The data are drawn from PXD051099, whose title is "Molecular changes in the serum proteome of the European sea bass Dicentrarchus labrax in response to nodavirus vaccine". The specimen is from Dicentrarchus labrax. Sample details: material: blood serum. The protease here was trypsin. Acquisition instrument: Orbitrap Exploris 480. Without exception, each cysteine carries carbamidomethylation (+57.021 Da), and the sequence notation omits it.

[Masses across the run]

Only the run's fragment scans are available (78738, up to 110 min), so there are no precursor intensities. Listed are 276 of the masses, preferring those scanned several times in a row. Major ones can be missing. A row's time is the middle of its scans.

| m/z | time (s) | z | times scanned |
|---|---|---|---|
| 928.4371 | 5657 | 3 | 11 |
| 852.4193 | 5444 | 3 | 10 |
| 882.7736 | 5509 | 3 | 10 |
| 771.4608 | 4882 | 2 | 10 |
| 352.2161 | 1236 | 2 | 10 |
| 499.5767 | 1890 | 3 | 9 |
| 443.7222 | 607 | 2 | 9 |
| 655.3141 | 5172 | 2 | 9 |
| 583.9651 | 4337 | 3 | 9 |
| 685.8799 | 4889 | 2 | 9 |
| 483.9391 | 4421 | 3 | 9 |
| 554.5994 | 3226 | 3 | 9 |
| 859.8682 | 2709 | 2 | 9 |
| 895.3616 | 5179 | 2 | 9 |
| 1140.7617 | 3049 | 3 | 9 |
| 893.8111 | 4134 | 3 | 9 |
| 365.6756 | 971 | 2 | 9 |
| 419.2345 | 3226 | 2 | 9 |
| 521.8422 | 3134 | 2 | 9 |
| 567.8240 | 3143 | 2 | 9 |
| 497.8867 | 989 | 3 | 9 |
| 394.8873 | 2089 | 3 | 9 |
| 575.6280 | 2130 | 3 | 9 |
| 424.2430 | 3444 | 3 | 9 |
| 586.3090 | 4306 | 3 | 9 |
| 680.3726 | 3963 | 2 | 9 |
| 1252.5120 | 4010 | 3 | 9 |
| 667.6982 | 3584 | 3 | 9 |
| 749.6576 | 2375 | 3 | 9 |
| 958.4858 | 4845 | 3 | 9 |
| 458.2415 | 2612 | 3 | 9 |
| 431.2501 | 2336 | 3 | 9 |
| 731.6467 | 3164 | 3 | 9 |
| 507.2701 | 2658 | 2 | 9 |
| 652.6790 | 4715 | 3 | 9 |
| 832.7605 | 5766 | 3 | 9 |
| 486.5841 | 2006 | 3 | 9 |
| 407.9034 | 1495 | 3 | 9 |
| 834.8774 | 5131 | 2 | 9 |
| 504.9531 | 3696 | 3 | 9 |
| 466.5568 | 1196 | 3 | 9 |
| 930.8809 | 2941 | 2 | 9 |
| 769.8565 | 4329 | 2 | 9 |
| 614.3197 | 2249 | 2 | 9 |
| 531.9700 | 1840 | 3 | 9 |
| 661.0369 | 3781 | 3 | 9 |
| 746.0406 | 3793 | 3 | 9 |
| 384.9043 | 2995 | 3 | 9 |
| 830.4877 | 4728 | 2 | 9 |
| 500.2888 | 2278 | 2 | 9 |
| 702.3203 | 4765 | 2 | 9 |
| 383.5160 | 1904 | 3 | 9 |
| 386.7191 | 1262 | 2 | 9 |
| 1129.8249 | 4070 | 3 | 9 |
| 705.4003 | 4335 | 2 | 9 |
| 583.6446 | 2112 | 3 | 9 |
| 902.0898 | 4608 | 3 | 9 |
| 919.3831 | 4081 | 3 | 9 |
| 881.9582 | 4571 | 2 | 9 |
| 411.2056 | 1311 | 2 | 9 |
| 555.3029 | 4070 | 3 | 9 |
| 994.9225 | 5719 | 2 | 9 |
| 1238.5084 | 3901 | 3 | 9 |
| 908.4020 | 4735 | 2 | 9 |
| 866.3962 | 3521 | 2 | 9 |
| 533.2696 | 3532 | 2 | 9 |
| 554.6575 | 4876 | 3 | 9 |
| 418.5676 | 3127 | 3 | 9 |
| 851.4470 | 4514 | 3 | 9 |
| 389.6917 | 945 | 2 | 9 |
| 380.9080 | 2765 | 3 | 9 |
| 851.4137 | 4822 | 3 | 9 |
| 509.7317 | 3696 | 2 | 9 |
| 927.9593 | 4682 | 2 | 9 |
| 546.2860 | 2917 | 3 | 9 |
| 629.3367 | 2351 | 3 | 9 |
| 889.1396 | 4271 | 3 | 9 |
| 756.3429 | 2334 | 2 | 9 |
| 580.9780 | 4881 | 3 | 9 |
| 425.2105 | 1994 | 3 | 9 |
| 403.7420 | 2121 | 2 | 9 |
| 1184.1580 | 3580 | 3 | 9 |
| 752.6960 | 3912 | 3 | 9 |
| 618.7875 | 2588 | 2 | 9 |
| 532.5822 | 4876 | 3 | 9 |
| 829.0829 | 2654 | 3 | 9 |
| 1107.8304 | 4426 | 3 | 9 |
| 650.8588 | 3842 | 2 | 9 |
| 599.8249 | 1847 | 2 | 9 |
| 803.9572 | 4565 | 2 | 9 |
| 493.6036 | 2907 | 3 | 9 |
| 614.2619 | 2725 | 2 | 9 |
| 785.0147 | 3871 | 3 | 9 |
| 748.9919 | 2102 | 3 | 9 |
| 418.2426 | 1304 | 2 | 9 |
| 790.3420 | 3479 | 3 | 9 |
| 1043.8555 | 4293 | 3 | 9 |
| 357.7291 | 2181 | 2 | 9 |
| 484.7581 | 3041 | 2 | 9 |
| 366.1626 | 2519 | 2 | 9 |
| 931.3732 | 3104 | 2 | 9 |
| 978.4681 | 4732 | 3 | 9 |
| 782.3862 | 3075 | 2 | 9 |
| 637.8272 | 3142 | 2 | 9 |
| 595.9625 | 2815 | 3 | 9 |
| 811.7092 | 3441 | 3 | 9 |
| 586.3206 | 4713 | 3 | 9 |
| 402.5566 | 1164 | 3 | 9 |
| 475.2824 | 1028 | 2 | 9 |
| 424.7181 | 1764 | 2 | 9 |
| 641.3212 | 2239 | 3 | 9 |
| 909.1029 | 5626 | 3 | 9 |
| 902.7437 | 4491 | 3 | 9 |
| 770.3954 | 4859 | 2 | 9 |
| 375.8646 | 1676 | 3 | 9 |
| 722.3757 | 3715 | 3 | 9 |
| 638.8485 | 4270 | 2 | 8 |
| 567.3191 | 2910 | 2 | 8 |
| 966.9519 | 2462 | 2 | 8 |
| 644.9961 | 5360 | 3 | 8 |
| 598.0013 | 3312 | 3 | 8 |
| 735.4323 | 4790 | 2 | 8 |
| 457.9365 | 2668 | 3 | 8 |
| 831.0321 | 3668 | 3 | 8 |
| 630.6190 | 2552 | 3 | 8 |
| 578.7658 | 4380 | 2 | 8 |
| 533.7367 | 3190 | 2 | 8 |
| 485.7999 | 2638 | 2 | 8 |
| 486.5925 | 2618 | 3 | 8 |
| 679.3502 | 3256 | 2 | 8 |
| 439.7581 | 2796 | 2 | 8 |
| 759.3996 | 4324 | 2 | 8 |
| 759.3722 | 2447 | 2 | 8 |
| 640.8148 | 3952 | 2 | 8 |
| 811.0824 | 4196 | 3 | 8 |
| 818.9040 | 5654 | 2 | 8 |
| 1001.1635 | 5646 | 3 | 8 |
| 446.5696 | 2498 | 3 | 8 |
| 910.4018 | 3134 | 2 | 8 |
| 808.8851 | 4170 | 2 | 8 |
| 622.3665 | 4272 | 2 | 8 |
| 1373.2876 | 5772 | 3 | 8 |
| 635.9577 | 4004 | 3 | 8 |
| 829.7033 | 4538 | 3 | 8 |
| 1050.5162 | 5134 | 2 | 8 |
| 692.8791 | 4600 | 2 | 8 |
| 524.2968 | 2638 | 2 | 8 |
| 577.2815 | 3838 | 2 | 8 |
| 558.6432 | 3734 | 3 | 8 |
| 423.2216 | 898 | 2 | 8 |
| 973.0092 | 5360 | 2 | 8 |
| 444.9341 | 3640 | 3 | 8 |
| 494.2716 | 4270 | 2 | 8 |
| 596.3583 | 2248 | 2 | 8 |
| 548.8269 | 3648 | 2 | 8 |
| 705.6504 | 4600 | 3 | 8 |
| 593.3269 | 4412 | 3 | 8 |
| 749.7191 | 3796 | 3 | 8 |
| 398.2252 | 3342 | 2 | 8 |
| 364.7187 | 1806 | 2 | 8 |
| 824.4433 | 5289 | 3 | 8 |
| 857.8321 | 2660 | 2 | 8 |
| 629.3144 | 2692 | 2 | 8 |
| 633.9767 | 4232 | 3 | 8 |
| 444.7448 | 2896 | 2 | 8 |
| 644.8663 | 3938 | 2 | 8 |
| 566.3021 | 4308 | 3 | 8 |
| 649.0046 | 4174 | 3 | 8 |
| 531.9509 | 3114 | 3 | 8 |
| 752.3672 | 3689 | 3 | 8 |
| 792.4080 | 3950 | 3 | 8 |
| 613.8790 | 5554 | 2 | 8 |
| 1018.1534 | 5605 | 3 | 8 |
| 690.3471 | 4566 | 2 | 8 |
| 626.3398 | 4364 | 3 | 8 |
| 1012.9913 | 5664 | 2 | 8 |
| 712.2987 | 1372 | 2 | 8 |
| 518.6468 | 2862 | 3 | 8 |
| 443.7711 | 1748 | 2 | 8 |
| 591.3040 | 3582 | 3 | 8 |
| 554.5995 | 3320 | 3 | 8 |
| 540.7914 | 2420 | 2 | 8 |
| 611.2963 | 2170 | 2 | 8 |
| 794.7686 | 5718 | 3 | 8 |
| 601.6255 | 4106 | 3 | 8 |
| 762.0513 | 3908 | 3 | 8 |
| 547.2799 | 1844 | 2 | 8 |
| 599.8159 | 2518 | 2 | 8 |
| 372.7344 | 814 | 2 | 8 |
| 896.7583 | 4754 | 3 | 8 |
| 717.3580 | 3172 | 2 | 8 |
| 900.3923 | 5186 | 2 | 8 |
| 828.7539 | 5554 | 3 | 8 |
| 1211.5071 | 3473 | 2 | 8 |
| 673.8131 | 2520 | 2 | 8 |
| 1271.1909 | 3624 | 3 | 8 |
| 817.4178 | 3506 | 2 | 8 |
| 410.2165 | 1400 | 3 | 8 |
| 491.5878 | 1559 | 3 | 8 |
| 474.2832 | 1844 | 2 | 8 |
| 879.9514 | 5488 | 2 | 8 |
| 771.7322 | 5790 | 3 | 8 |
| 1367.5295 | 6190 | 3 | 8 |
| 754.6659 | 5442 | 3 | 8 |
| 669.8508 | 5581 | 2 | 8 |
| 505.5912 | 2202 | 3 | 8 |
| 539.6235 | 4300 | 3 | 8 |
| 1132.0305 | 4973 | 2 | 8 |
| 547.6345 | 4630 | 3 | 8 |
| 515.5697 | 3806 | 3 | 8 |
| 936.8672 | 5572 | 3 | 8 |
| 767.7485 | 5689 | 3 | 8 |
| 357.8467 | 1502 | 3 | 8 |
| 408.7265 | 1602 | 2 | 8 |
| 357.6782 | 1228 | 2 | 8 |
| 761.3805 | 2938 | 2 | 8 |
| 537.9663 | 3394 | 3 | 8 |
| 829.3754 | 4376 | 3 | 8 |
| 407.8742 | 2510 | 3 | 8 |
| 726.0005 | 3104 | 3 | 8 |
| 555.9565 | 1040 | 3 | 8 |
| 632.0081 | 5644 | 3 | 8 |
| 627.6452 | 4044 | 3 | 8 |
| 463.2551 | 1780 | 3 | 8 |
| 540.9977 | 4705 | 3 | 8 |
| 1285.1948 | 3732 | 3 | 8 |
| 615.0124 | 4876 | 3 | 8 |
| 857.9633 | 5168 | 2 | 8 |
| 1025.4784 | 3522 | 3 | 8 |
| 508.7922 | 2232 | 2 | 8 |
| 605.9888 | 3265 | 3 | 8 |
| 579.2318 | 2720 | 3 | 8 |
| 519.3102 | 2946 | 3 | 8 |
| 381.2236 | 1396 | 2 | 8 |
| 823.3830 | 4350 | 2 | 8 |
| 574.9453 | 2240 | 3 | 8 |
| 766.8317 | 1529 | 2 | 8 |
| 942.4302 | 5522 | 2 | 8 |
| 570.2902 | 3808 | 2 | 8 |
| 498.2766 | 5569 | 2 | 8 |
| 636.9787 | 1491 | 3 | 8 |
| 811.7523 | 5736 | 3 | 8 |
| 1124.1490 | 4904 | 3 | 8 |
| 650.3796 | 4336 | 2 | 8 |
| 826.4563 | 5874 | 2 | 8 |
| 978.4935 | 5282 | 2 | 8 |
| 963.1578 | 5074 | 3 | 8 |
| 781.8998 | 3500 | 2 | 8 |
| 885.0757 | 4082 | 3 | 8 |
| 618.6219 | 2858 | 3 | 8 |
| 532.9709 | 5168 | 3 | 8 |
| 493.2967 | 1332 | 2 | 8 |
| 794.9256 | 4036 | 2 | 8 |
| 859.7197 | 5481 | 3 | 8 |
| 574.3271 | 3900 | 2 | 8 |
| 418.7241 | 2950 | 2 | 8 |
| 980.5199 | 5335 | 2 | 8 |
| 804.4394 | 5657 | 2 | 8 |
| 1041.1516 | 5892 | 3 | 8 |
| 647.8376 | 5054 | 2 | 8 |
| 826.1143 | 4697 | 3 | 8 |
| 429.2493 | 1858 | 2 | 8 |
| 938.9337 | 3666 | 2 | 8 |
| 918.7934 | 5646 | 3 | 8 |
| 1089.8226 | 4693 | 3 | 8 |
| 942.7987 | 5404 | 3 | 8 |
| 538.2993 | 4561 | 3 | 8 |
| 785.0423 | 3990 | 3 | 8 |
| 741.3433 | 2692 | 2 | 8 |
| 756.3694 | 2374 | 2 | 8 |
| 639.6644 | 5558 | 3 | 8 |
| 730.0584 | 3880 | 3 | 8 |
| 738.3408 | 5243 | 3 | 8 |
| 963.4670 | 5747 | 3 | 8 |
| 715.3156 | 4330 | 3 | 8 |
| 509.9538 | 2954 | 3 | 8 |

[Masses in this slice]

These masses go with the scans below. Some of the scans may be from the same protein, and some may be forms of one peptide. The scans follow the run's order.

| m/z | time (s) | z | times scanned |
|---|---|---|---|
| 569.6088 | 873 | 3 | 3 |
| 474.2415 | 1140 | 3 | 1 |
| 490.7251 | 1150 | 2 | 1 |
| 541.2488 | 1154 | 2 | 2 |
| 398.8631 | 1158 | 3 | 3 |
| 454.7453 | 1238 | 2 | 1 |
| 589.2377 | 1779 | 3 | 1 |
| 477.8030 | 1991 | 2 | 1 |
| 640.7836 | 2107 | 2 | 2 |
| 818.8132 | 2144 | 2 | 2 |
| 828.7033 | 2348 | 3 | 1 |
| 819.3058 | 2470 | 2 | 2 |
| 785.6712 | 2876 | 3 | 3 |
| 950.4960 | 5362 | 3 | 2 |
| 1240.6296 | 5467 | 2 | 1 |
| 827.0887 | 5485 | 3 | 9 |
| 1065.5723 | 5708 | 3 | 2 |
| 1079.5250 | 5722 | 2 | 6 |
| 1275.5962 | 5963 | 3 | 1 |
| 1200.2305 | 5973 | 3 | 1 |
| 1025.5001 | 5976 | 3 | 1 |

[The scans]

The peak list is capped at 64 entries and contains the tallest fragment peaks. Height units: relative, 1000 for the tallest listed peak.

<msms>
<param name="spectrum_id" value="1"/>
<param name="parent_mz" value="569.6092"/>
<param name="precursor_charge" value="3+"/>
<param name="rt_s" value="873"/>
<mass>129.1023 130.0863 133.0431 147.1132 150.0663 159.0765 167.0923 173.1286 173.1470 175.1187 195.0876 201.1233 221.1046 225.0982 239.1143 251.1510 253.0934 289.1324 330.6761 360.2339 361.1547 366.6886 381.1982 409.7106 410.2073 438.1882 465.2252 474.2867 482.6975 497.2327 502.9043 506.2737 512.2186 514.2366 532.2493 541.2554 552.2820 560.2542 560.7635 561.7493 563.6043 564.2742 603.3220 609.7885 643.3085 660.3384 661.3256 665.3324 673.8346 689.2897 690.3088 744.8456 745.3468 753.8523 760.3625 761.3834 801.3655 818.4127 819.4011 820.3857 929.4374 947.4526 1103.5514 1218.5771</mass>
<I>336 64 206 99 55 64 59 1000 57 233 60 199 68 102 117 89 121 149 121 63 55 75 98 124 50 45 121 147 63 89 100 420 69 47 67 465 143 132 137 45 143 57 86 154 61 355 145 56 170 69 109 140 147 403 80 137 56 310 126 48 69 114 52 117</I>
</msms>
Annotated peaks:
  129.10 y1-H2O
  130.09 y1-NH3
  133.04 C(cam) immonium
  147.11 y1
  159.08 internal GT
  173.13 a2
  201.12 b2
  289.13 internal CK
  330.68 y6^2+
  360.23 y3
  361.15 b3
  381.20 y7^2+
  409.71 y8^2+
  465.23 y9-H2O^2+
  474.29 y4
  502.90 y14^3+
  552.28 y11^2+
  563.60 precursor-H2O^3+
  603.32 y5
  609.79 y12^2+
  643.31 y6-NH3
  660.34 y6
  665.33 y13-NH3^2+
  673.83 y13^2+
  744.85 y14-H2O^2+
  745.35 y14-NH3^2+
  753.85 y14^2+
  760.36 b7
  761.38 y7
  818.41 y8
  929.44 y9-H2O
  947.45 y9
  1103.55 y11
  1218.58 y12
Proposed peptides: {"SICKN[Deamidated]GVEGTGENGRK": "99%"}

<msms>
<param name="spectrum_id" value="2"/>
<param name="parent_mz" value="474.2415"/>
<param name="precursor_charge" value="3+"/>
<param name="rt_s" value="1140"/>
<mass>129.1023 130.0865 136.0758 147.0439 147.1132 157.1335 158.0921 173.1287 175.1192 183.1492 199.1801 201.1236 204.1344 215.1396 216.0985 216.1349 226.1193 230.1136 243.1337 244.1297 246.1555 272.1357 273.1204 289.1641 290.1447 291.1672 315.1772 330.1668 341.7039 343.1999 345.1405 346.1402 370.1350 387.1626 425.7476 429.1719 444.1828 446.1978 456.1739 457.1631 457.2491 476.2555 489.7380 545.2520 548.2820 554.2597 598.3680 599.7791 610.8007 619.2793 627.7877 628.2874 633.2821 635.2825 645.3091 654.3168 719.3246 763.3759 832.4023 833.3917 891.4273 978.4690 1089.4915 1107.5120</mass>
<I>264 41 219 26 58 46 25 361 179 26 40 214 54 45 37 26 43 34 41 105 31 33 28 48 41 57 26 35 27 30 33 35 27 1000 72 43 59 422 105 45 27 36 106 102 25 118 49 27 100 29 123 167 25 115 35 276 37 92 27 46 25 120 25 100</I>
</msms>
Annotated peaks:
  129.10 y1-H2O
  130.09 y1-NH3
  147.11 y1
  173.13 a2
  201.12 b2
  204.13 y2
  291.17 y3
  330.17 internal SIE
  345.14 internal ESQ
  489.74 y9^2+
  545.25 y10-H2O^2+
  554.26 y10^2+
  610.80 y11^2+
  635.28 y6
  645.31 y12-H2O^2+
  654.32 y12^2+
  763.38 y7
  978.47 y9
  1089.49 y10-H2O
  1107.51 y10
Proposed peptides: {"ISIESQKCPSSGK": "99%"}

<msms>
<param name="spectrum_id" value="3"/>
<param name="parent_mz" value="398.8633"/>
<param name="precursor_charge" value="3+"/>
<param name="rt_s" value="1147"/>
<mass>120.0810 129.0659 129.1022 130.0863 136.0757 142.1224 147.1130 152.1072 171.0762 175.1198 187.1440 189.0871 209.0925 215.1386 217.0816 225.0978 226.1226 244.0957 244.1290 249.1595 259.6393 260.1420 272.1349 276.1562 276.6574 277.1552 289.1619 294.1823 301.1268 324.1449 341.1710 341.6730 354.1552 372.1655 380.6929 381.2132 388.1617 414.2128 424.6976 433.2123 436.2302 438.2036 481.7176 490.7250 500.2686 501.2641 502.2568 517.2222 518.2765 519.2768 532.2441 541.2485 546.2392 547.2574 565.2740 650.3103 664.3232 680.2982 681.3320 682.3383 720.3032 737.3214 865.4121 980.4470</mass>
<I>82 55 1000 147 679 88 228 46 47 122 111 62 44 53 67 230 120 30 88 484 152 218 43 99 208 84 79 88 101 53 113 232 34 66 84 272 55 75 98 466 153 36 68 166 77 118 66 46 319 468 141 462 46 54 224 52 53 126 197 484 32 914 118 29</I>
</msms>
Annotated peaks:
  120.08 F immonium
  175.12 y1
  187.14 a2
  215.14 b2
  272.13 y2-NH3
  289.16 y2
  424.70 y7-NH3^2+
  433.21 y7^2+
  436.23 y3
  481.72 y8-H2O^2+
  490.73 y8^2+
  532.24 y9-H2O^2+
  541.25 y9^2+
  547.26 y4-H2O
  565.27 y4
  680.30 y5
  737.32 y6
  865.41 y7
  980.45 y8
Proposed peptides: {"LTDKGDEFNR": "99%"}

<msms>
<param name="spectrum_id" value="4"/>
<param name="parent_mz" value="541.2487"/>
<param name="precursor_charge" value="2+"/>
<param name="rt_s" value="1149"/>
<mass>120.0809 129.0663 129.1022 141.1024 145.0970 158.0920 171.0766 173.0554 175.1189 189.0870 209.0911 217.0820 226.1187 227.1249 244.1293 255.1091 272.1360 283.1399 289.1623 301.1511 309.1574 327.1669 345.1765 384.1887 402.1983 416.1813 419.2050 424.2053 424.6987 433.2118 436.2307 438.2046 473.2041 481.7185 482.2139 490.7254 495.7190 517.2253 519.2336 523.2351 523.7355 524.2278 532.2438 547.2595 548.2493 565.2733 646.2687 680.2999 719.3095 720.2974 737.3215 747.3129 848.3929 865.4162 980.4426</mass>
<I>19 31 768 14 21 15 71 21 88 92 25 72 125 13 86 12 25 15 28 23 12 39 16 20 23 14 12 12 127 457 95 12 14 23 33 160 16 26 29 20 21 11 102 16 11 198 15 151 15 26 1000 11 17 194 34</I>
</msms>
Relative to scan 3, this peptide measures about 113.09 Da lighter. Shared peaks include scan 3's y3, y4, y5, y6, y7, y7^2+, y8 and y8^2+.
Annotated peaks:
  120.08 F immonium
  158.09 y1-NH3
  173.06 internal GD
  175.12 y1
  189.09 a2
  217.08 b2
  244.13 internal DK
  272.14 y2-NH3
  283.14 y4^2+
  289.16 y2
  301.15 internal DKG
  327.17 b3-H2O
  345.18 b3
  384.19 b4-H2O
  402.20 b4
  419.21 y3-NH3
  424.21 y7-H2O^2+
  424.70 y7-NH3^2+
  433.21 y7^2+
  436.23 y3
  481.72 y8-H2O^2+
  482.21 y8-NH3^2+
  490.73 y8^2+
  517.23 b5
  532.24 precursor-H2O^2+
  547.26 y4-H2O
  548.25 y4-NH3
  565.27 y4
  646.27 b6
  680.30 y5
  719.31 y6-H2O
  720.30 y6-NH3
  737.32 y6
  848.39 y7-NH3
  865.42 y7
  980.44 y8
Proposed peptides: {"TDKGDEFNR": "99%"}

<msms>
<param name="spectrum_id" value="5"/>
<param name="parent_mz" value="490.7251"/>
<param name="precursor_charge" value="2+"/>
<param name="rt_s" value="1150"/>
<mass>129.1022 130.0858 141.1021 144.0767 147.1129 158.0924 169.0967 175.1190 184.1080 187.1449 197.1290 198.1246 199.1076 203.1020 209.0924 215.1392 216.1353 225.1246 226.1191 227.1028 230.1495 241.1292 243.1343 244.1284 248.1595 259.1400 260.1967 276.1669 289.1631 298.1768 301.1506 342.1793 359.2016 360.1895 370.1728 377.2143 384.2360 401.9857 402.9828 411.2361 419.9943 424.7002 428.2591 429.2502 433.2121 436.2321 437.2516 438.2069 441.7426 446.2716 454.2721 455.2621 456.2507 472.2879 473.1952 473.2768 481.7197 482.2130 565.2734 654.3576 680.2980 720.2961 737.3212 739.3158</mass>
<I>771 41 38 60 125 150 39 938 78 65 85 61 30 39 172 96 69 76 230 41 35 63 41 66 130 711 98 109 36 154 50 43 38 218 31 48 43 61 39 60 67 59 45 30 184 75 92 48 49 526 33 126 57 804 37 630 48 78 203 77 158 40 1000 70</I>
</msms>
Compared with scan 4, this peptide measures about 101.05 Da lighter. Recurring here: that scan's y1, y2, y3, y4, y5, y6 and y7^2+. Moved by the same mass: scan 4's b3 to 244.13 (b2 here), b4 to 301.15 (b3 here).
Annotated peaks:
  158.09 y1-NH3
  175.12 y1
  216.14 a2
  226.12 b2-H2O
  227.10 b2-NH3
  244.13 b2
  289.16 y2
  301.15 b3
  424.70 y7-NH3^2+
  433.21 y7^2+
  436.23 y3
  481.72 precursor-H2O^2+
  482.21 precursor-NH3^2+
  565.27 y4
  680.30 y5
  720.30 y6-NH3
  737.32 y6
Proposed peptides: {"DKGDEFNR": "99%"}

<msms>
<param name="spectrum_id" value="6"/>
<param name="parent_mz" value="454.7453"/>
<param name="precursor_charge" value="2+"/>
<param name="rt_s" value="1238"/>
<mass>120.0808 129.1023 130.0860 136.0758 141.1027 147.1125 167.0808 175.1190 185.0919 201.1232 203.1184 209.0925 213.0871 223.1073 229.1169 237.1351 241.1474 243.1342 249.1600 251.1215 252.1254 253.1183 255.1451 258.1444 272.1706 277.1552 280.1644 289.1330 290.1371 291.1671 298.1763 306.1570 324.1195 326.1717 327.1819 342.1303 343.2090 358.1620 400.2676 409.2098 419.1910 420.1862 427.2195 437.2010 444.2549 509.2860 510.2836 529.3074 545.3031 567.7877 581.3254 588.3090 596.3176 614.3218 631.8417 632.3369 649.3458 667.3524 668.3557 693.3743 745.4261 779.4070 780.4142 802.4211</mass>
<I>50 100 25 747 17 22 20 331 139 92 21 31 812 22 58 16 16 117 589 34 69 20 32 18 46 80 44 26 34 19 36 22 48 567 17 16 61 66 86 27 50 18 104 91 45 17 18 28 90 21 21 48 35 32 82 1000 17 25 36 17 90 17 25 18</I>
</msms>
Annotated peaks:
  136.08 Y immonium
  175.12 y1
  201.12 internal IS
  249.16 a2
  277.16 b2
  290.14 internal STT
  343.21 y3
  444.25 y4
  545.30 y5
  614.32 y6-H2O
  632.34 y6
  745.43 y7
Proposed peptides: {"YISTTPAR": "95%"}

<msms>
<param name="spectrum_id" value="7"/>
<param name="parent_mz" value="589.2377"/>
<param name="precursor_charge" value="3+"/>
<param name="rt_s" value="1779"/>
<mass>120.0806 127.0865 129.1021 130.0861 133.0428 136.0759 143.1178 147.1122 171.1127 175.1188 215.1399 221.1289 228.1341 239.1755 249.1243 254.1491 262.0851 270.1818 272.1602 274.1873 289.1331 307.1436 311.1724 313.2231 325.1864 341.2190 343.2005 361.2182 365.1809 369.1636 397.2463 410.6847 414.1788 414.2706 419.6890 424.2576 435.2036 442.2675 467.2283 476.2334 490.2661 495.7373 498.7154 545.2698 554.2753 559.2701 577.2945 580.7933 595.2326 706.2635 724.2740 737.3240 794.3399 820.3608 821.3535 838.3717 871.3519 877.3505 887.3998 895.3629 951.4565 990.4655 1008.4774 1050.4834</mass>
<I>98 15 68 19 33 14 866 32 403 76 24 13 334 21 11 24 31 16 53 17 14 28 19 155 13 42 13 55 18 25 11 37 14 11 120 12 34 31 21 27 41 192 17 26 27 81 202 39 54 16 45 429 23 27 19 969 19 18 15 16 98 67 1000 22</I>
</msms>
Annotated peaks:
  120.08 F immonium
  129.10 y1-H2O
  130.09 y1-NH3
  133.04 C(cam) immonium
  147.11 y1
  289.13 b2
  307.14 y2
  435.20 y4
  595.23 y5
  706.26 y6-H2O
  724.27 y6
  871.35 y7
  877.35 b8-H2O
  895.36 b8
Proposed peptides: {"KCFEGN[Deamidated]GTFECGACK": "90%"}

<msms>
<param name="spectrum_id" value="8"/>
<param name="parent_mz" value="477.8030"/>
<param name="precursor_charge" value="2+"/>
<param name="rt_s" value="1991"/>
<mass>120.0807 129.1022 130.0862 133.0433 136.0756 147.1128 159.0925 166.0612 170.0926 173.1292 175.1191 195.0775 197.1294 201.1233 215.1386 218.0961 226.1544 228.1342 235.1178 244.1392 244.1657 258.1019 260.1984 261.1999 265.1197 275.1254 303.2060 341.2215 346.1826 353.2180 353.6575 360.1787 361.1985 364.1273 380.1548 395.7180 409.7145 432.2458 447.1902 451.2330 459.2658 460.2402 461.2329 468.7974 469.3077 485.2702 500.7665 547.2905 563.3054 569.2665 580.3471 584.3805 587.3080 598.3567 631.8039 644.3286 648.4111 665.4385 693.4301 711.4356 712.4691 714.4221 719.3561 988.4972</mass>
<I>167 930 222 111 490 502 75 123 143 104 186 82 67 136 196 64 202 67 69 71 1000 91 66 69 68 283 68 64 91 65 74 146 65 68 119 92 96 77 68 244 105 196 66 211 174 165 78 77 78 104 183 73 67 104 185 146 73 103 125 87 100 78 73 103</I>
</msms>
Annotated peaks:
  129.10 y1-H2O
  130.09 y1-NH3
  147.11 y1
  215.14 a2
  226.15 y2-H2O
  244.17 y2
  353.22 b3-H2O
  468.80 precursor-H2O^2+
  485.27 b4
  580.35 b5-H2O
  584.38 y5
  598.36 b5
  693.43 b6-H2O
  711.44 b6
  712.47 y6
Proposed peptides: {"ELKNLIPK": "99%"}

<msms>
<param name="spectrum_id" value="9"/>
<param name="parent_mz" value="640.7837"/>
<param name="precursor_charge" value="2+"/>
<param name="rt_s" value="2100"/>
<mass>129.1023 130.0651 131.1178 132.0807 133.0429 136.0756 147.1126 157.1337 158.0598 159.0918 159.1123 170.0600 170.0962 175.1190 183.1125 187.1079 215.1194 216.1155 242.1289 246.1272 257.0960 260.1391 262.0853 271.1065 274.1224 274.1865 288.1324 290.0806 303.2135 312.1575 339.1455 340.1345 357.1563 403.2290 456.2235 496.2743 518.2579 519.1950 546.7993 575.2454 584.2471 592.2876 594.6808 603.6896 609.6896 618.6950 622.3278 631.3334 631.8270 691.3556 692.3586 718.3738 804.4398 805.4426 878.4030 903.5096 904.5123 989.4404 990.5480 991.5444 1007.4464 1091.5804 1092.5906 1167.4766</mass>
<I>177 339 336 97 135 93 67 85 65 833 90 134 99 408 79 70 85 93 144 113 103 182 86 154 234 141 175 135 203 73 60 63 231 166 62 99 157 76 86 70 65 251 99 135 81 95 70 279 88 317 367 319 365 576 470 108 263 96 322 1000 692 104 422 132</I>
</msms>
Annotated peaks:
  133.04 C(cam) immonium
  175.12 y1
  246.13 a2
  274.12 b2
  274.19 y2
  403.23 y3
  518.26 y4
  584.25 y9^2+
  718.37 y6
  878.40 y7
  989.44 y8-H2O
  1007.45 y8
  1167.48 y9
Proposed peptides: {"LCECSIDEVR": "99%"}

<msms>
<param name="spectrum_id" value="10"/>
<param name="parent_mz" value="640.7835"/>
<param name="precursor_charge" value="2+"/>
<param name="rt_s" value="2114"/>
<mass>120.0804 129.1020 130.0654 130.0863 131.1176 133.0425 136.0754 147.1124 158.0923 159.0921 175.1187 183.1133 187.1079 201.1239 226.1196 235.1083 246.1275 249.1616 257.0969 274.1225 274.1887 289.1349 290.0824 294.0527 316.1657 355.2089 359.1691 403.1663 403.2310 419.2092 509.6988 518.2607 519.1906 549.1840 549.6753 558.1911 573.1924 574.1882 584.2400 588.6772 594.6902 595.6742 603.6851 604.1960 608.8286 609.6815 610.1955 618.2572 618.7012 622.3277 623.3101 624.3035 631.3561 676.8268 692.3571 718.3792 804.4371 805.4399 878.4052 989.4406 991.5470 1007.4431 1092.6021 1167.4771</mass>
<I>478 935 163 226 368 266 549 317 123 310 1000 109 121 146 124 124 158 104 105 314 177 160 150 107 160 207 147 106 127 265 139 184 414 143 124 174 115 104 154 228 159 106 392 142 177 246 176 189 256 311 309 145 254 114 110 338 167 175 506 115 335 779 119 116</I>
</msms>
Same precursor as scan 9 and at about the same time. Shared peaks include that scan's y2, y3, y4, y6, y7, y8, y9 and y9^2+.
Annotated peaks:
  133.04 C(cam) immonium
  158.09 y1-NH3
  175.12 y1
  246.13 a2
  274.12 b2
  274.19 y2
  403.17 b3
  403.23 y3
  518.26 y4
  584.24 y9^2+
  718.38 y6
  878.41 y7
  989.44 y8-H2O
  1007.44 y8
  1167.48 y9
Proposed peptides: {"LCECSIDEVR": "99%"}

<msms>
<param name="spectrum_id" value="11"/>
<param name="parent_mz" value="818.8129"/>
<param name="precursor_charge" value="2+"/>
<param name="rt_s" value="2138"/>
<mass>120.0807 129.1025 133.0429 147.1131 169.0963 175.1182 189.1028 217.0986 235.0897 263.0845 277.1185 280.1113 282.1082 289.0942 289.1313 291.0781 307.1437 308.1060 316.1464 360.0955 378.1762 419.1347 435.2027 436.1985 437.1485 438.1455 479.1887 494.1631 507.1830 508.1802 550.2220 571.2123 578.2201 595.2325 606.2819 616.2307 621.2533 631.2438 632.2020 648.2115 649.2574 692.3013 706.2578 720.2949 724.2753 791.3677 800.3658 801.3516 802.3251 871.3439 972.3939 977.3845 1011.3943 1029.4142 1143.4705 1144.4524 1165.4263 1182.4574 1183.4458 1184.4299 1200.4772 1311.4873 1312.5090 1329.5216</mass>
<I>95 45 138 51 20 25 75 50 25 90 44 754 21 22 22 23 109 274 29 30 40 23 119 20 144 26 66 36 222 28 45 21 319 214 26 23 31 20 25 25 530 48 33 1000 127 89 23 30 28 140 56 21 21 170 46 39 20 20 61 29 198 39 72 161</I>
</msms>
Relative to scan 7, the neutral mass is about 129.08 Da lighter. Shared peaks include scan 7's y1, y2, y4, y5, y6 and y7.
Annotated peaks:
  120.08 F immonium
  129.10 y1-H2O
  133.04 a1
  147.11 y1
  277.12 internal FE
  280.11 a2
  289.09 internal CGA
  289.13 y2-H2O
  307.14 y2
  308.11 b2
  378.18 y3
  419.13 b3-H2O
  435.20 y4
  437.15 b3
  595.23 y5
  648.21 b6-NH3
  724.28 y6
  871.34 y7
  972.39 y8
  1011.39 y9-H2O
  1029.41 y9
  1182.46 y11-H2O
  1183.45 y11-NH3
  1200.48 y11
  1329.52 y12
Proposed peptides: {"CFEGNGTFECGACK": "99%"}

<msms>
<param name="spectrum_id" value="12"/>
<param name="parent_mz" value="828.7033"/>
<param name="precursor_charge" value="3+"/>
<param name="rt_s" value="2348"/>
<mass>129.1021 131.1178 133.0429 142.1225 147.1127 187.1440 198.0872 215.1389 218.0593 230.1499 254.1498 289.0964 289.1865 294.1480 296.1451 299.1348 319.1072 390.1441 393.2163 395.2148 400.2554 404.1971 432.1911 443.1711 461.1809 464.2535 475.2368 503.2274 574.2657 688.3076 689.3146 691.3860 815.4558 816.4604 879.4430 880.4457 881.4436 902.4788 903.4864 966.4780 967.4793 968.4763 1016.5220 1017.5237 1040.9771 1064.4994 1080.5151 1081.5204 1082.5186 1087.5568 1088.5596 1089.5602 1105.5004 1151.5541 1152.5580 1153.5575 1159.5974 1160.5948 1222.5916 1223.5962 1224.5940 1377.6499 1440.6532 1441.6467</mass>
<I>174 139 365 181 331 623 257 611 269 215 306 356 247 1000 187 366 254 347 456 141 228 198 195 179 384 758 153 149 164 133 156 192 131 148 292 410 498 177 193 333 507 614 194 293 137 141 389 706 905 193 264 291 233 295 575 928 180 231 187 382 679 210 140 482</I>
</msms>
Annotated peaks:
  129.10 y1-H2O
  133.04 C(cam) immonium
  147.11 y1
  1040.98 y17^2+
  1105.50 y18^2+
  1377.65 y11
Proposed peptides: {"LCECSIDEVRTEDLDANCRK via the M+1 peak": "60%"}

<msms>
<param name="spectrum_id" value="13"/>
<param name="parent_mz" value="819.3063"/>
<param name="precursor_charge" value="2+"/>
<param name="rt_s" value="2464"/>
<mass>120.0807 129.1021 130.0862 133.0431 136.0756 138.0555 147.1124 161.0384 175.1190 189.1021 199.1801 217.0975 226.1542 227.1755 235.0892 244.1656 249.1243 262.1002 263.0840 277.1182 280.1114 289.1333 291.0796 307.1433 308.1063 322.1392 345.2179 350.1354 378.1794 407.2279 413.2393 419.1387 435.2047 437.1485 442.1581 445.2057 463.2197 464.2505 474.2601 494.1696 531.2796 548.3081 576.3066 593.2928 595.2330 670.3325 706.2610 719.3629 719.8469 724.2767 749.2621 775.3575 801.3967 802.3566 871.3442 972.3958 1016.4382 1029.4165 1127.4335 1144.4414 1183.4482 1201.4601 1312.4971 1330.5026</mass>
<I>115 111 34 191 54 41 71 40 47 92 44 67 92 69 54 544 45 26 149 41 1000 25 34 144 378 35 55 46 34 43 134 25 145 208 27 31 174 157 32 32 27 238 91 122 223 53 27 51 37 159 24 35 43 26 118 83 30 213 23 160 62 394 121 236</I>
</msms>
Against scan 11, this peptide measures about 0.99 Da heavier. Recurring here: that scan's y2, y3, y4, y5, y6, y7, y8 and y9. Shifted by that mass: that scan's y11 to 1201.46, y12 to 1330.50.
Annotated peaks:
  120.08 F immonium
  129.10 y1-H2O
  130.09 y1-NH3
  133.04 a1
  147.11 y1
  249.12 internal TF
  277.12 internal FE
  280.11 a2
  289.13 y2-H2O
  307.14 y2
  308.11 b2
  378.18 y3
  419.14 b3-H2O
  435.20 y4
  437.15 b3
  494.17 b4
  595.23 y5
  706.26 y6-H2O
  724.28 y6
  749.26 b7-H2O
  871.34 y7
  972.40 y8
  1029.42 y9
  1144.44 y10
  1183.45 y11-H2O
  1201.46 y11
  1312.50 y12-H2O
  1330.50 y12
Proposed peptides: {"CFEGN[Deamidated]GTFECGACK": "99%"}

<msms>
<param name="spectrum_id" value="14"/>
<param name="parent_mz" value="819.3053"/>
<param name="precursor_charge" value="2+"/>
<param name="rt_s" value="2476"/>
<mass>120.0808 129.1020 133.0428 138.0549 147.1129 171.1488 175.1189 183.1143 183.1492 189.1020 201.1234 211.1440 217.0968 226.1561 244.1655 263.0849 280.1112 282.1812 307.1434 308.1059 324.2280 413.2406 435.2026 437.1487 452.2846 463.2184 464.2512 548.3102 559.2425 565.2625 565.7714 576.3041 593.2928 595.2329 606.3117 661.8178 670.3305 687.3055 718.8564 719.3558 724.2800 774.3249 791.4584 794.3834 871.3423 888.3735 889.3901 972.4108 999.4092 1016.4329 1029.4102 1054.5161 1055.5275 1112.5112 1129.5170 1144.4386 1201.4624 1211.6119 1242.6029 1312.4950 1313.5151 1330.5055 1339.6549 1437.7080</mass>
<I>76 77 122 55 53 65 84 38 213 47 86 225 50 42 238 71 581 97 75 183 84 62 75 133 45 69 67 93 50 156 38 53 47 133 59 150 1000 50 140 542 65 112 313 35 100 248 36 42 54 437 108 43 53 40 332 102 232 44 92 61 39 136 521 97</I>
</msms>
Same precursor as scan 13 and at about the same time. Shared peaks include scan 13's y4, y5, y6, y7, y9, y10, y11 and y12.
Annotated peaks:
  120.08 F immonium
  129.10 y1-H2O
  133.04 a1
  147.11 y1
  280.11 a2
  307.14 y2
  308.11 b2
  435.20 y4
  437.15 b3
  595.23 y5
  724.28 y6
  871.34 y7
  1029.41 y9
  1144.44 y10
  1201.46 y11
  1312.50 y12-H2O
  1330.51 y12
Proposed peptides: {"CFEGN[Deamidated]GTFECGACK": "99%"}

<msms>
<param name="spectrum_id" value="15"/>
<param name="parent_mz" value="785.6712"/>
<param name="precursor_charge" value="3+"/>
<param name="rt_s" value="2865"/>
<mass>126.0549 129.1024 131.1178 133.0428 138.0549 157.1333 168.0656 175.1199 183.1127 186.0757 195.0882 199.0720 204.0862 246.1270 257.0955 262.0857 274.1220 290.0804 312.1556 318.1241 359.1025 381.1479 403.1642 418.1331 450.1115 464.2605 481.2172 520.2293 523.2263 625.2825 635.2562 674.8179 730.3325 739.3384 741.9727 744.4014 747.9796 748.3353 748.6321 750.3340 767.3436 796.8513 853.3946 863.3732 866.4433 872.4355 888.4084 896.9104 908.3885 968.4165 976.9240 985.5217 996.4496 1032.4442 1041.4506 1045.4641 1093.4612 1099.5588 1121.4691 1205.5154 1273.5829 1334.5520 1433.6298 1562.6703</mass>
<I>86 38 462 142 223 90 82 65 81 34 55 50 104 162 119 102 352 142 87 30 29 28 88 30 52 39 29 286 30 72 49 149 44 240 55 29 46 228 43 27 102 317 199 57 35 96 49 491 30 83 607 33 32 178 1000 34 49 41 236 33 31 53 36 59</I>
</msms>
Against scan 9, this peptide measures about 1074.44 Da heavier. Recurring here: scan 9's b2 and y1. Moved by the same mass, divided by the ion's charge: scan 9's y9^2+ to 1121.47 (y18^2+ here).
Annotated peaks:
  133.04 C(cam) immonium
  175.12 y1
  246.13 a2
  262.09 internal CE-CO
  274.12 b2
  290.08 internal CE
  318.12 y2-NH3
  403.16 b3
  450.11 internal CEC
  520.23 y4
  625.28 y10^2+
  635.26 y5
  674.82 y11^2+
  730.33 y6-H2O
  739.34 y12^2+
  747.98 y18^3+
  748.34 y6
  796.85 y13^2+
  853.39 y14^2+
  863.37 y7
  896.91 y15^2+
  968.42 y16-NH3^2+
  976.92 y16^2+
  1032.44 y17-H2O^2+
  1041.45 y17^2+
  1093.46 y9
  1121.47 y18^2+
Proposed peptides: {"LCECSIDEVRTEDLDANCR": "99%"}

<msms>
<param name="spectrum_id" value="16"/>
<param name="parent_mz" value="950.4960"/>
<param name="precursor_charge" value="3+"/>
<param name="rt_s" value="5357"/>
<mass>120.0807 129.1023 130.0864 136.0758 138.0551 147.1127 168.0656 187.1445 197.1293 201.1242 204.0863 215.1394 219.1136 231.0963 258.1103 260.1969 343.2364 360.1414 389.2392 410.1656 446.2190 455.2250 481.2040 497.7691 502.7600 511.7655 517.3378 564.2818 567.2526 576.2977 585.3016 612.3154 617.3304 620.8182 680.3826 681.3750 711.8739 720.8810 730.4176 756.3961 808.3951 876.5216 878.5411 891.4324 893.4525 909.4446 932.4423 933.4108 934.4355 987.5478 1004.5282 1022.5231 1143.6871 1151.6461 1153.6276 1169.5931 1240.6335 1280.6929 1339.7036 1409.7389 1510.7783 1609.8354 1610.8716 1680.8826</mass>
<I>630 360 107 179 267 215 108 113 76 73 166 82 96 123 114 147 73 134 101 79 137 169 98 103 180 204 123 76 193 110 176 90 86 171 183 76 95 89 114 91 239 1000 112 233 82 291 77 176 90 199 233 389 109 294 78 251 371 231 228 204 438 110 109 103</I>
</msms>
Annotated peaks:
  120.08 F immonium
  129.10 y1-H2O
  130.09 y1-NH3
  136.08 Y immonium
  147.11 y1
  187.14 internal TI-CO
  197.13 internal PV
  201.12 b2
  215.14 internal TI
  219.11 internal FA
  231.10 internal TE
  260.20 y2
  360.14 internal TEE
  389.24 y3
  446.22 b8-H2O^2+
  455.23 b8^2+
  502.76 b9-H2O^2+
  511.77 b9^2+
  517.34 y4
  567.25 b5
  576.30 b10-H2O^2+
  585.30 b10^2+
  617.33 internal PVYKE
  620.82 b11^2+
  711.87 b13-H2O^2+
  720.88 b13^2+
  730.42 internal PVYKEL
  808.40 b7
  876.52 y7
  891.43 b8-H2O
  909.44 b8
  987.55 y8-NH3
  1004.53 b9-H2O
  1022.52 b9
  1151.65 y9
  1169.59 b10
  1240.63 b11
  1280.69 y10
  1339.70 b12
  1409.74 y11
  1510.78 y12
  1609.84 y13
  1680.88 y14
Proposed peptides: {"LSDHNIQTIFAVTEEFQPVYKELK": "99%"}

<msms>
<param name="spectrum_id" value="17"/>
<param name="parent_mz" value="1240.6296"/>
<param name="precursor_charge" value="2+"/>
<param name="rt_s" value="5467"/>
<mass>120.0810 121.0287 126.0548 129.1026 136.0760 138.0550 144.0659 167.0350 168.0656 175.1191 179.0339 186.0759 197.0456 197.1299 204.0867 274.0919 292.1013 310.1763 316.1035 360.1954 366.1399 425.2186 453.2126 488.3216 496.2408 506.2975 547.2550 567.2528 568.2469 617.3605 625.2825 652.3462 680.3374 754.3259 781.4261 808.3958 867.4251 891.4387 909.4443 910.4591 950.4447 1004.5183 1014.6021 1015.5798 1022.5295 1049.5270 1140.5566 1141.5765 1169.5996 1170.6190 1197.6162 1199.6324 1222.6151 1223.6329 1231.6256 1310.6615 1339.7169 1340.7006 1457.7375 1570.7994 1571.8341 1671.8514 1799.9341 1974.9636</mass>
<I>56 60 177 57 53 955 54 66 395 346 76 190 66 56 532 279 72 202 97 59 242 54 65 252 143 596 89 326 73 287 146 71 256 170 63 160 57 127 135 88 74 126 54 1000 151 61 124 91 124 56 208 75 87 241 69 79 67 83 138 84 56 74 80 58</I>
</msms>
Annotated peaks:
  120.08 F immonium
  129.10 y1-H2O
  136.08 Y immonium
  310.18 y2
  360.20 internal PVY
  453.21 b4
  506.30 y4
  567.25 b5
  652.35 a6
  680.34 b6
  781.43 y6
  808.40 b7
  891.44 b8-H2O
  909.44 b8
  910.46 y7
  1004.52 b9-H2O
  1022.53 b9
  1140.56 y9
  1169.60 b10
  1222.62 b11-H2O
  1231.63 precursor-NH3^2+
  1310.66 y11
  1339.72 b12
  1457.74 y12
  1570.80 y13
  1671.85 y14
  1799.93 y15
Proposed peptides: {"LSDHNIQTIFAVTEEFQPVYK via the M+1 peak": "99%"}

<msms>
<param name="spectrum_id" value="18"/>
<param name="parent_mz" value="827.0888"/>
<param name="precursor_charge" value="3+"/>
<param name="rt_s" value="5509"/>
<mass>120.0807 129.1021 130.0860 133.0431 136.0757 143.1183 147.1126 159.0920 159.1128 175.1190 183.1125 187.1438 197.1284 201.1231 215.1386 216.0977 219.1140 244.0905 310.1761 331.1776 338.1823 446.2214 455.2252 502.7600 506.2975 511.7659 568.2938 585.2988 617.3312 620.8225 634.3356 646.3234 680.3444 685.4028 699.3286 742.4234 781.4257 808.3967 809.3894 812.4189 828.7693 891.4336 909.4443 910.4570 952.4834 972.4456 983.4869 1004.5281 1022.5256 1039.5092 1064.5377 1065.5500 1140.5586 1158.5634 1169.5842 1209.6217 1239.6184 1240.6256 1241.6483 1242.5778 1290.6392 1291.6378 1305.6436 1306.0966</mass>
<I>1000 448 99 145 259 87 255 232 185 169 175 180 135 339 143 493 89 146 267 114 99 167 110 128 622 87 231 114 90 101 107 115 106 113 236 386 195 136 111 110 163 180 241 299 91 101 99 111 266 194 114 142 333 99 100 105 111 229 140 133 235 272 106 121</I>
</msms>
Compared with scan 16, the neutral mass is about 370.22 Da lighter. Shared peaks include that scan's b8^2+, b9, b9^2+, b10, b10^2+, b11, b11^2+ and y1. Moved by the same mass: scan 16's y7 to 506.30 (y4 here), y9 to 781.43 (y6 here), y10 to 910.46 (y7 here), y11 to 1039.51 (y8 here), y12 to 1140.56 (y9 here).
Annotated peaks:
  120.08 F immonium
  129.10 y1-H2O
  130.09 y1-NH3
  136.08 Y immonium
  147.11 y1
  183.11 b2-H2O
  187.14 internal TI-CO
  197.13 internal PV
  201.12 b2
  215.14 internal TI
  219.11 internal FA
  310.18 y2
  446.22 b8-H2O^2+
  455.23 b8^2+
  502.76 b9-H2O^2+
  506.30 y4
  511.77 b9^2+
  585.30 b10^2+
  617.33 y5-NH3
  620.82 b11^2+
  680.34 b6
  781.43 y6
  808.40 b7
  891.43 b8-H2O
  909.44 b8
  910.46 y7
  1004.53 b9-H2O
  1022.53 b9
  1039.51 y8
  1140.56 y9
  1158.56 b20-NH3^2+
  1169.58 b10
  1239.62 y10
  1240.63 b11
Proposed peptides: {"LSDHNIQTIFAVTEEFQPVYK": "99%"}

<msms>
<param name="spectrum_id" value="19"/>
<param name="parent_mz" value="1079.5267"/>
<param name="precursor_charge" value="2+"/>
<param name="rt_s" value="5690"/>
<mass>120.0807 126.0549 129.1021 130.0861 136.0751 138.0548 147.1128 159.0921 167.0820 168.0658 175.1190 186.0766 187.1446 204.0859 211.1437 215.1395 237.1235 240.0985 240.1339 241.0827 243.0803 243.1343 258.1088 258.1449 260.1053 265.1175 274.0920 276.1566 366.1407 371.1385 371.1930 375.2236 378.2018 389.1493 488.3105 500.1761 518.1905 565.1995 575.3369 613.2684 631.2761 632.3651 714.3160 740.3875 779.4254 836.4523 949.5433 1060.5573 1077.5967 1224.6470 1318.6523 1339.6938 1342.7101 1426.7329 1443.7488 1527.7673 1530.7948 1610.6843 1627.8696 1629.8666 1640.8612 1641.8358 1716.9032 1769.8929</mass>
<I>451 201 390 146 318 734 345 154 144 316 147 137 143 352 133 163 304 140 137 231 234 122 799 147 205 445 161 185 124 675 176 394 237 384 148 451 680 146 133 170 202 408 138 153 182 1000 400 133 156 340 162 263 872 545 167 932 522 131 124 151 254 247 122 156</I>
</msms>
Annotated peaks:
  120.08 F immonium
  129.10 y1-H2O
  130.09 y1-NH3
  147.11 y1
  187.14 internal IT-CO
  215.14 internal IT
  240.10 internal QE-H2O
  243.08 b2-H2O
  243.13 internal EI
  258.11 internal QE
  258.14 y2-H2O
  260.11 internal MQ
  276.16 y2
  371.14 b3-H2O
  371.19 internal QEI
  375.22 y3
  389.15 b3
  488.31 y4
  500.18 b4-H2O
  518.19 b4
  575.34 y5
  613.27 b5-H2O
  631.28 b5
  632.37 y6
  714.32 b6-H2O
  779.43 y7
  836.45 y8
  949.54 y9
  1060.56 y10-NH3
  1077.60 y10
  1224.65 y11
  1339.69 y12
  1426.73 y13
  1527.77 y14
  1640.86 y15
  1769.89 y16
Proposed peptides: {"EMQEITSDFQIGFGSIVEK": "95%"}

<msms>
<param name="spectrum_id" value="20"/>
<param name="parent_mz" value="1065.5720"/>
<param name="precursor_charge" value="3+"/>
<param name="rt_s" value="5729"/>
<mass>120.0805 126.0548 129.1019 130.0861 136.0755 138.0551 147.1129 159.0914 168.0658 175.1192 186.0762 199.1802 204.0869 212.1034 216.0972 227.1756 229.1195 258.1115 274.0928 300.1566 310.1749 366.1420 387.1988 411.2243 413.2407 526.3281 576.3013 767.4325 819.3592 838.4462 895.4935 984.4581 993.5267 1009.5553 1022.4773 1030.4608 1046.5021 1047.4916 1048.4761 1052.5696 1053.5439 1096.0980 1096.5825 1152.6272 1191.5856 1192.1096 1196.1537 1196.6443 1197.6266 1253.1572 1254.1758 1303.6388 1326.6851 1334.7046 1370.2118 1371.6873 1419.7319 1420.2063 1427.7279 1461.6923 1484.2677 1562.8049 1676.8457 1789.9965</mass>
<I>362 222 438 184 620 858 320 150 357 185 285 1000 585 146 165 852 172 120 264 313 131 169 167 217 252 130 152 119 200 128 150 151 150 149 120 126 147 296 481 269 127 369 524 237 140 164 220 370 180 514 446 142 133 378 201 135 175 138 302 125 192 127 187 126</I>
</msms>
Annotated peaks:
  129.10 y1-H2O
  130.09 y1-NH3
  136.08 Y immonium
  147.11 y1
  199.18 a2
  227.18 b2
  229.12 internal ID
  300.16 internal IDA
  310.17 y2
  411.22 y3
  413.24 internal IIDA
  526.33 b5
  767.43 y7
  838.45 y15^2+
  993.53 y9
  1052.57 y19^2+
  1096.10 y20^2+
  1152.63 y21^2+
  1196.15 y22^2+
  1253.16 y23^2+
  1326.69 b25-H2O^2+
  1334.70 y24^2+
  1370.21 y25^2+
  1427.73 y26^2+
  1484.27 y27^2+
  1562.80 y14
Proposed peptides: {"LIIDAYNSLSSEVILENGRLPEGVSITYK via the M+1 peak": "99%"}

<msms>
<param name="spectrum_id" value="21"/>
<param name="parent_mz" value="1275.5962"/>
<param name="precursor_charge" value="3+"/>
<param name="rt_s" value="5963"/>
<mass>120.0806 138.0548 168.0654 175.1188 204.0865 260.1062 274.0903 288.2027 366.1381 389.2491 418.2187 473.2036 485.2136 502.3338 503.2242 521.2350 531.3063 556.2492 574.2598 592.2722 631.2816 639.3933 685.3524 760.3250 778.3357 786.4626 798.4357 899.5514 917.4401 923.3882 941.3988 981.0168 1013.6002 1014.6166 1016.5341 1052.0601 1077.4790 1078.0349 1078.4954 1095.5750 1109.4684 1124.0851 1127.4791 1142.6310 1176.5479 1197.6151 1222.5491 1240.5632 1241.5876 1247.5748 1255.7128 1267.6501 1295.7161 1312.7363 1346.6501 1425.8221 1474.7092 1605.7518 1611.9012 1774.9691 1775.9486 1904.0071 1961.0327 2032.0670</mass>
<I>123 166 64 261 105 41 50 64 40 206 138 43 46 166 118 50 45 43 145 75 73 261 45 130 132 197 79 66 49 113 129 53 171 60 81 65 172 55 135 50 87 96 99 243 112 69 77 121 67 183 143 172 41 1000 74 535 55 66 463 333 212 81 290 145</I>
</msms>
Annotated peaks:
  120.08 F immonium
  175.12 y1
  418.22 y3
  531.31 y4
  685.35 b6
  798.44 b7
  917.44 y7
  1077.48 y8
  1176.55 y9
  1247.57 y10
  1346.65 y11
  1474.71 y12
  1605.75 y13
Proposed peptides: {"LVSEQQISENLDSSEGGFDAIMQVAVCEEQIGWR": "90%"}

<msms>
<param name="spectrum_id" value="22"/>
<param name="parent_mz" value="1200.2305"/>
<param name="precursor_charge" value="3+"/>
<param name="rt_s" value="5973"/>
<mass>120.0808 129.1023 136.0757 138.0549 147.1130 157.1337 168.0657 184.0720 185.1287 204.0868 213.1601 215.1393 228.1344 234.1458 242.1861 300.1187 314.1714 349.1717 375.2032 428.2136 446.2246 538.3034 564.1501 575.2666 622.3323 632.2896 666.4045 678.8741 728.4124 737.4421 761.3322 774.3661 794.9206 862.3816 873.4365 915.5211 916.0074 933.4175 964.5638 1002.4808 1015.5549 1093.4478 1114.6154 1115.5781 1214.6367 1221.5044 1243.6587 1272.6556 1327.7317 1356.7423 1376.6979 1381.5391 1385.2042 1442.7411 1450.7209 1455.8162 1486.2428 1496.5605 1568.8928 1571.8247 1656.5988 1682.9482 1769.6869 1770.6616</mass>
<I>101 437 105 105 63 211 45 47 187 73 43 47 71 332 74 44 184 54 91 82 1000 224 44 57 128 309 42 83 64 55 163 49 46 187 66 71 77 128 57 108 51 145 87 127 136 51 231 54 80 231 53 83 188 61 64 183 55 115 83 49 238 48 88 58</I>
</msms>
Annotated peaks:
  120.08 F immonium
  129.10 y1-H2O
  147.11 y1
  213.16 internal IV
  228.13 internal LN
  234.15 y2
  242.19 b2
  300.12 internal PDS
  349.17 y3
  375.20 internal LNF
  428.21 y4-H2O
  446.22 y4
  575.27 y5
  622.33 b11^2+
  632.29 y6
  678.87 b12^2+
  728.41 b13^2+
  761.33 y7
  862.38 y8
  933.42 y9
  1015.55 b9
  1093.45 y10
  1114.62 b10
  1221.50 y11
  1243.66 b11
  1356.74 b12
  1381.54 y12
  1455.82 b13
  1496.56 y13
  1568.89 b14
  1656.60 y14
  1682.95 b15
  1769.69 y15
Proposed peptides: {"IKPLGFTEEVEIVLNFICDCQCATEGEPDSK": "99%"}

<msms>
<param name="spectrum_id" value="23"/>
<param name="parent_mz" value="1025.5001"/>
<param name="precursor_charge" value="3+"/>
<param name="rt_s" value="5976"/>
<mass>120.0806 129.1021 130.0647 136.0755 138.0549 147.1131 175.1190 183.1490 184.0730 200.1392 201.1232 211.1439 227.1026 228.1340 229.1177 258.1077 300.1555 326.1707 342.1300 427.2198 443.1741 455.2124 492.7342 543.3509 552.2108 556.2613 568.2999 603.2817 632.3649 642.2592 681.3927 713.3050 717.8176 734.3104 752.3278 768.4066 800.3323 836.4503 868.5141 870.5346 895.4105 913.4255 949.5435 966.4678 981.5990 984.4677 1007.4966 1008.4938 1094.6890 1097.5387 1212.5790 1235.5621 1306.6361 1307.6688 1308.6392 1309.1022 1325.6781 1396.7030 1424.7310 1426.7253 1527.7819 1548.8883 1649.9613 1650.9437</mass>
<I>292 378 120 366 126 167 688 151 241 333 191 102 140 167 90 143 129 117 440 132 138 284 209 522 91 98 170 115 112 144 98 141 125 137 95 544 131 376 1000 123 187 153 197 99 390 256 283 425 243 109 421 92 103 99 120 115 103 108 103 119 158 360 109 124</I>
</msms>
Compared with scan 19, this peptide measures about 916.44 Da heavier. Recurring here: that scan's y1, y6, y8, y9, y13 and y14.
Annotated peaks:
  120.08 F immonium
  129.10 y1-H2O
  147.11 y1
  200.14 a2
  228.13 b2
  632.36 y6
  717.82 b12^2+
  836.45 y8
  949.54 y9
  1426.73 y13
  1527.78 y14
Proposed peptides: {"NLGTDLMREM[Oxidation]QEITSDFQIGFGSIVEK": "60%", "NLGTDLM[Oxidation]REMQEITSDFQIGFGSIVEK": "30%"}
The site of the modification is ambiguous.

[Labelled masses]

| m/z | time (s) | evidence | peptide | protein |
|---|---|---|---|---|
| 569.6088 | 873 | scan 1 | SICKN[Deamidated]GVEGTGENGRK | Integrin beta (A0A8P4G446) |
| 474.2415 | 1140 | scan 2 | ISIESQKCPSSGK | Integrin beta (A0A8P4G446) |
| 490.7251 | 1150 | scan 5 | DKGDEFNR | Integrin beta (A0A8P4G446) |
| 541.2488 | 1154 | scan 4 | TDKGDEFNR | Integrin beta (A0A8P4G446) |
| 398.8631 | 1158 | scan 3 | LTDKGDEFNR | Integrin beta (A0A8P4G446) |
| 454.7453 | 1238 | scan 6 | YISTTPAR | Integrin beta (A0A8P4G446) |
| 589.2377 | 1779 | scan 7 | KCFEGN[Deamidated]GTFECGACK | Integrin beta (A0A8P4G446) |
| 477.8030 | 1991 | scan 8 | ELKNLIPK | Integrin beta (A0A8P4G446) |
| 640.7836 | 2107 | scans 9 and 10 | LCECSIDEVR | Integrin beta (A0A8P4G446) |
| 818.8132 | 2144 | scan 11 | CFEGNGTFECGACK | Integrin beta (A0A8P4G446) |
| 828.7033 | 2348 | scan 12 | LCECSIDEVRTEDLDANCRK via the M+1 peak (uncertain) | Integrin beta (A0A8P4G446), if the peptide is right |
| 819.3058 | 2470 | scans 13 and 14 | CFEGN[Deamidated]GTFECGACK | Integrin beta (A0A8P4G446) |
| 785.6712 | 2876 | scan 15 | LCECSIDEVRTEDLDANCR | Integrin beta (A0A8P4G446) |
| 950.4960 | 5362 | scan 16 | LSDHNIQTIFAVTEEFQPVYKELK | Integrin beta (A0A8P4G446) |
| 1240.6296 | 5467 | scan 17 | LSDHNIQTIFAVTEEFQPVYK via the M+1 peak | Integrin beta (A0A8P4G446) |
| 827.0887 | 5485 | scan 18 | LSDHNIQTIFAVTEEFQPVYK | Integrin beta (A0A8P4G446) |
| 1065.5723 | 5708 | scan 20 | LIIDAYNSLSSEVILENGRLPEGVSITYK via the M+1 peak | Integrin beta (A0A8P4G446) |
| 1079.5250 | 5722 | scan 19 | EMQEITSDFQIGFGSIVEK | Integrin beta (A0A8P4G446) |
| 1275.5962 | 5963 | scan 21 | LVSEQQISENLDSSEGGFDAIMQVAVCEEQIGWR | Integrin beta (A0A8P4G446) |
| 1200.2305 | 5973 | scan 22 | IKPLGFTEEVEIVLNFICDCQCATEGEPDSK | Integrin beta (A0A8P4G446) |
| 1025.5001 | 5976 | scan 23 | NLGTDLMREM[Oxidation]QEITSDFQIGFGSIVEK (site uncertain) | Integrin beta (A0A8P4G446) |

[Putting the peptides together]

- Scans 1, 2, 3, 4, 5, 6, 7, 8, 9, 10, 11, 13, 14, 15, 16, 17, 18, 19, 20, 21, 22 and 23: 18 peptides of Integrin beta (LOC127368572, A0A8P4G446). These scans cover residues 187-213, 218-225, 248-291, 349-377, 393-437, 451-463, 471-516 and 525-543 of its 755 residues. Scan 12 may belong here too.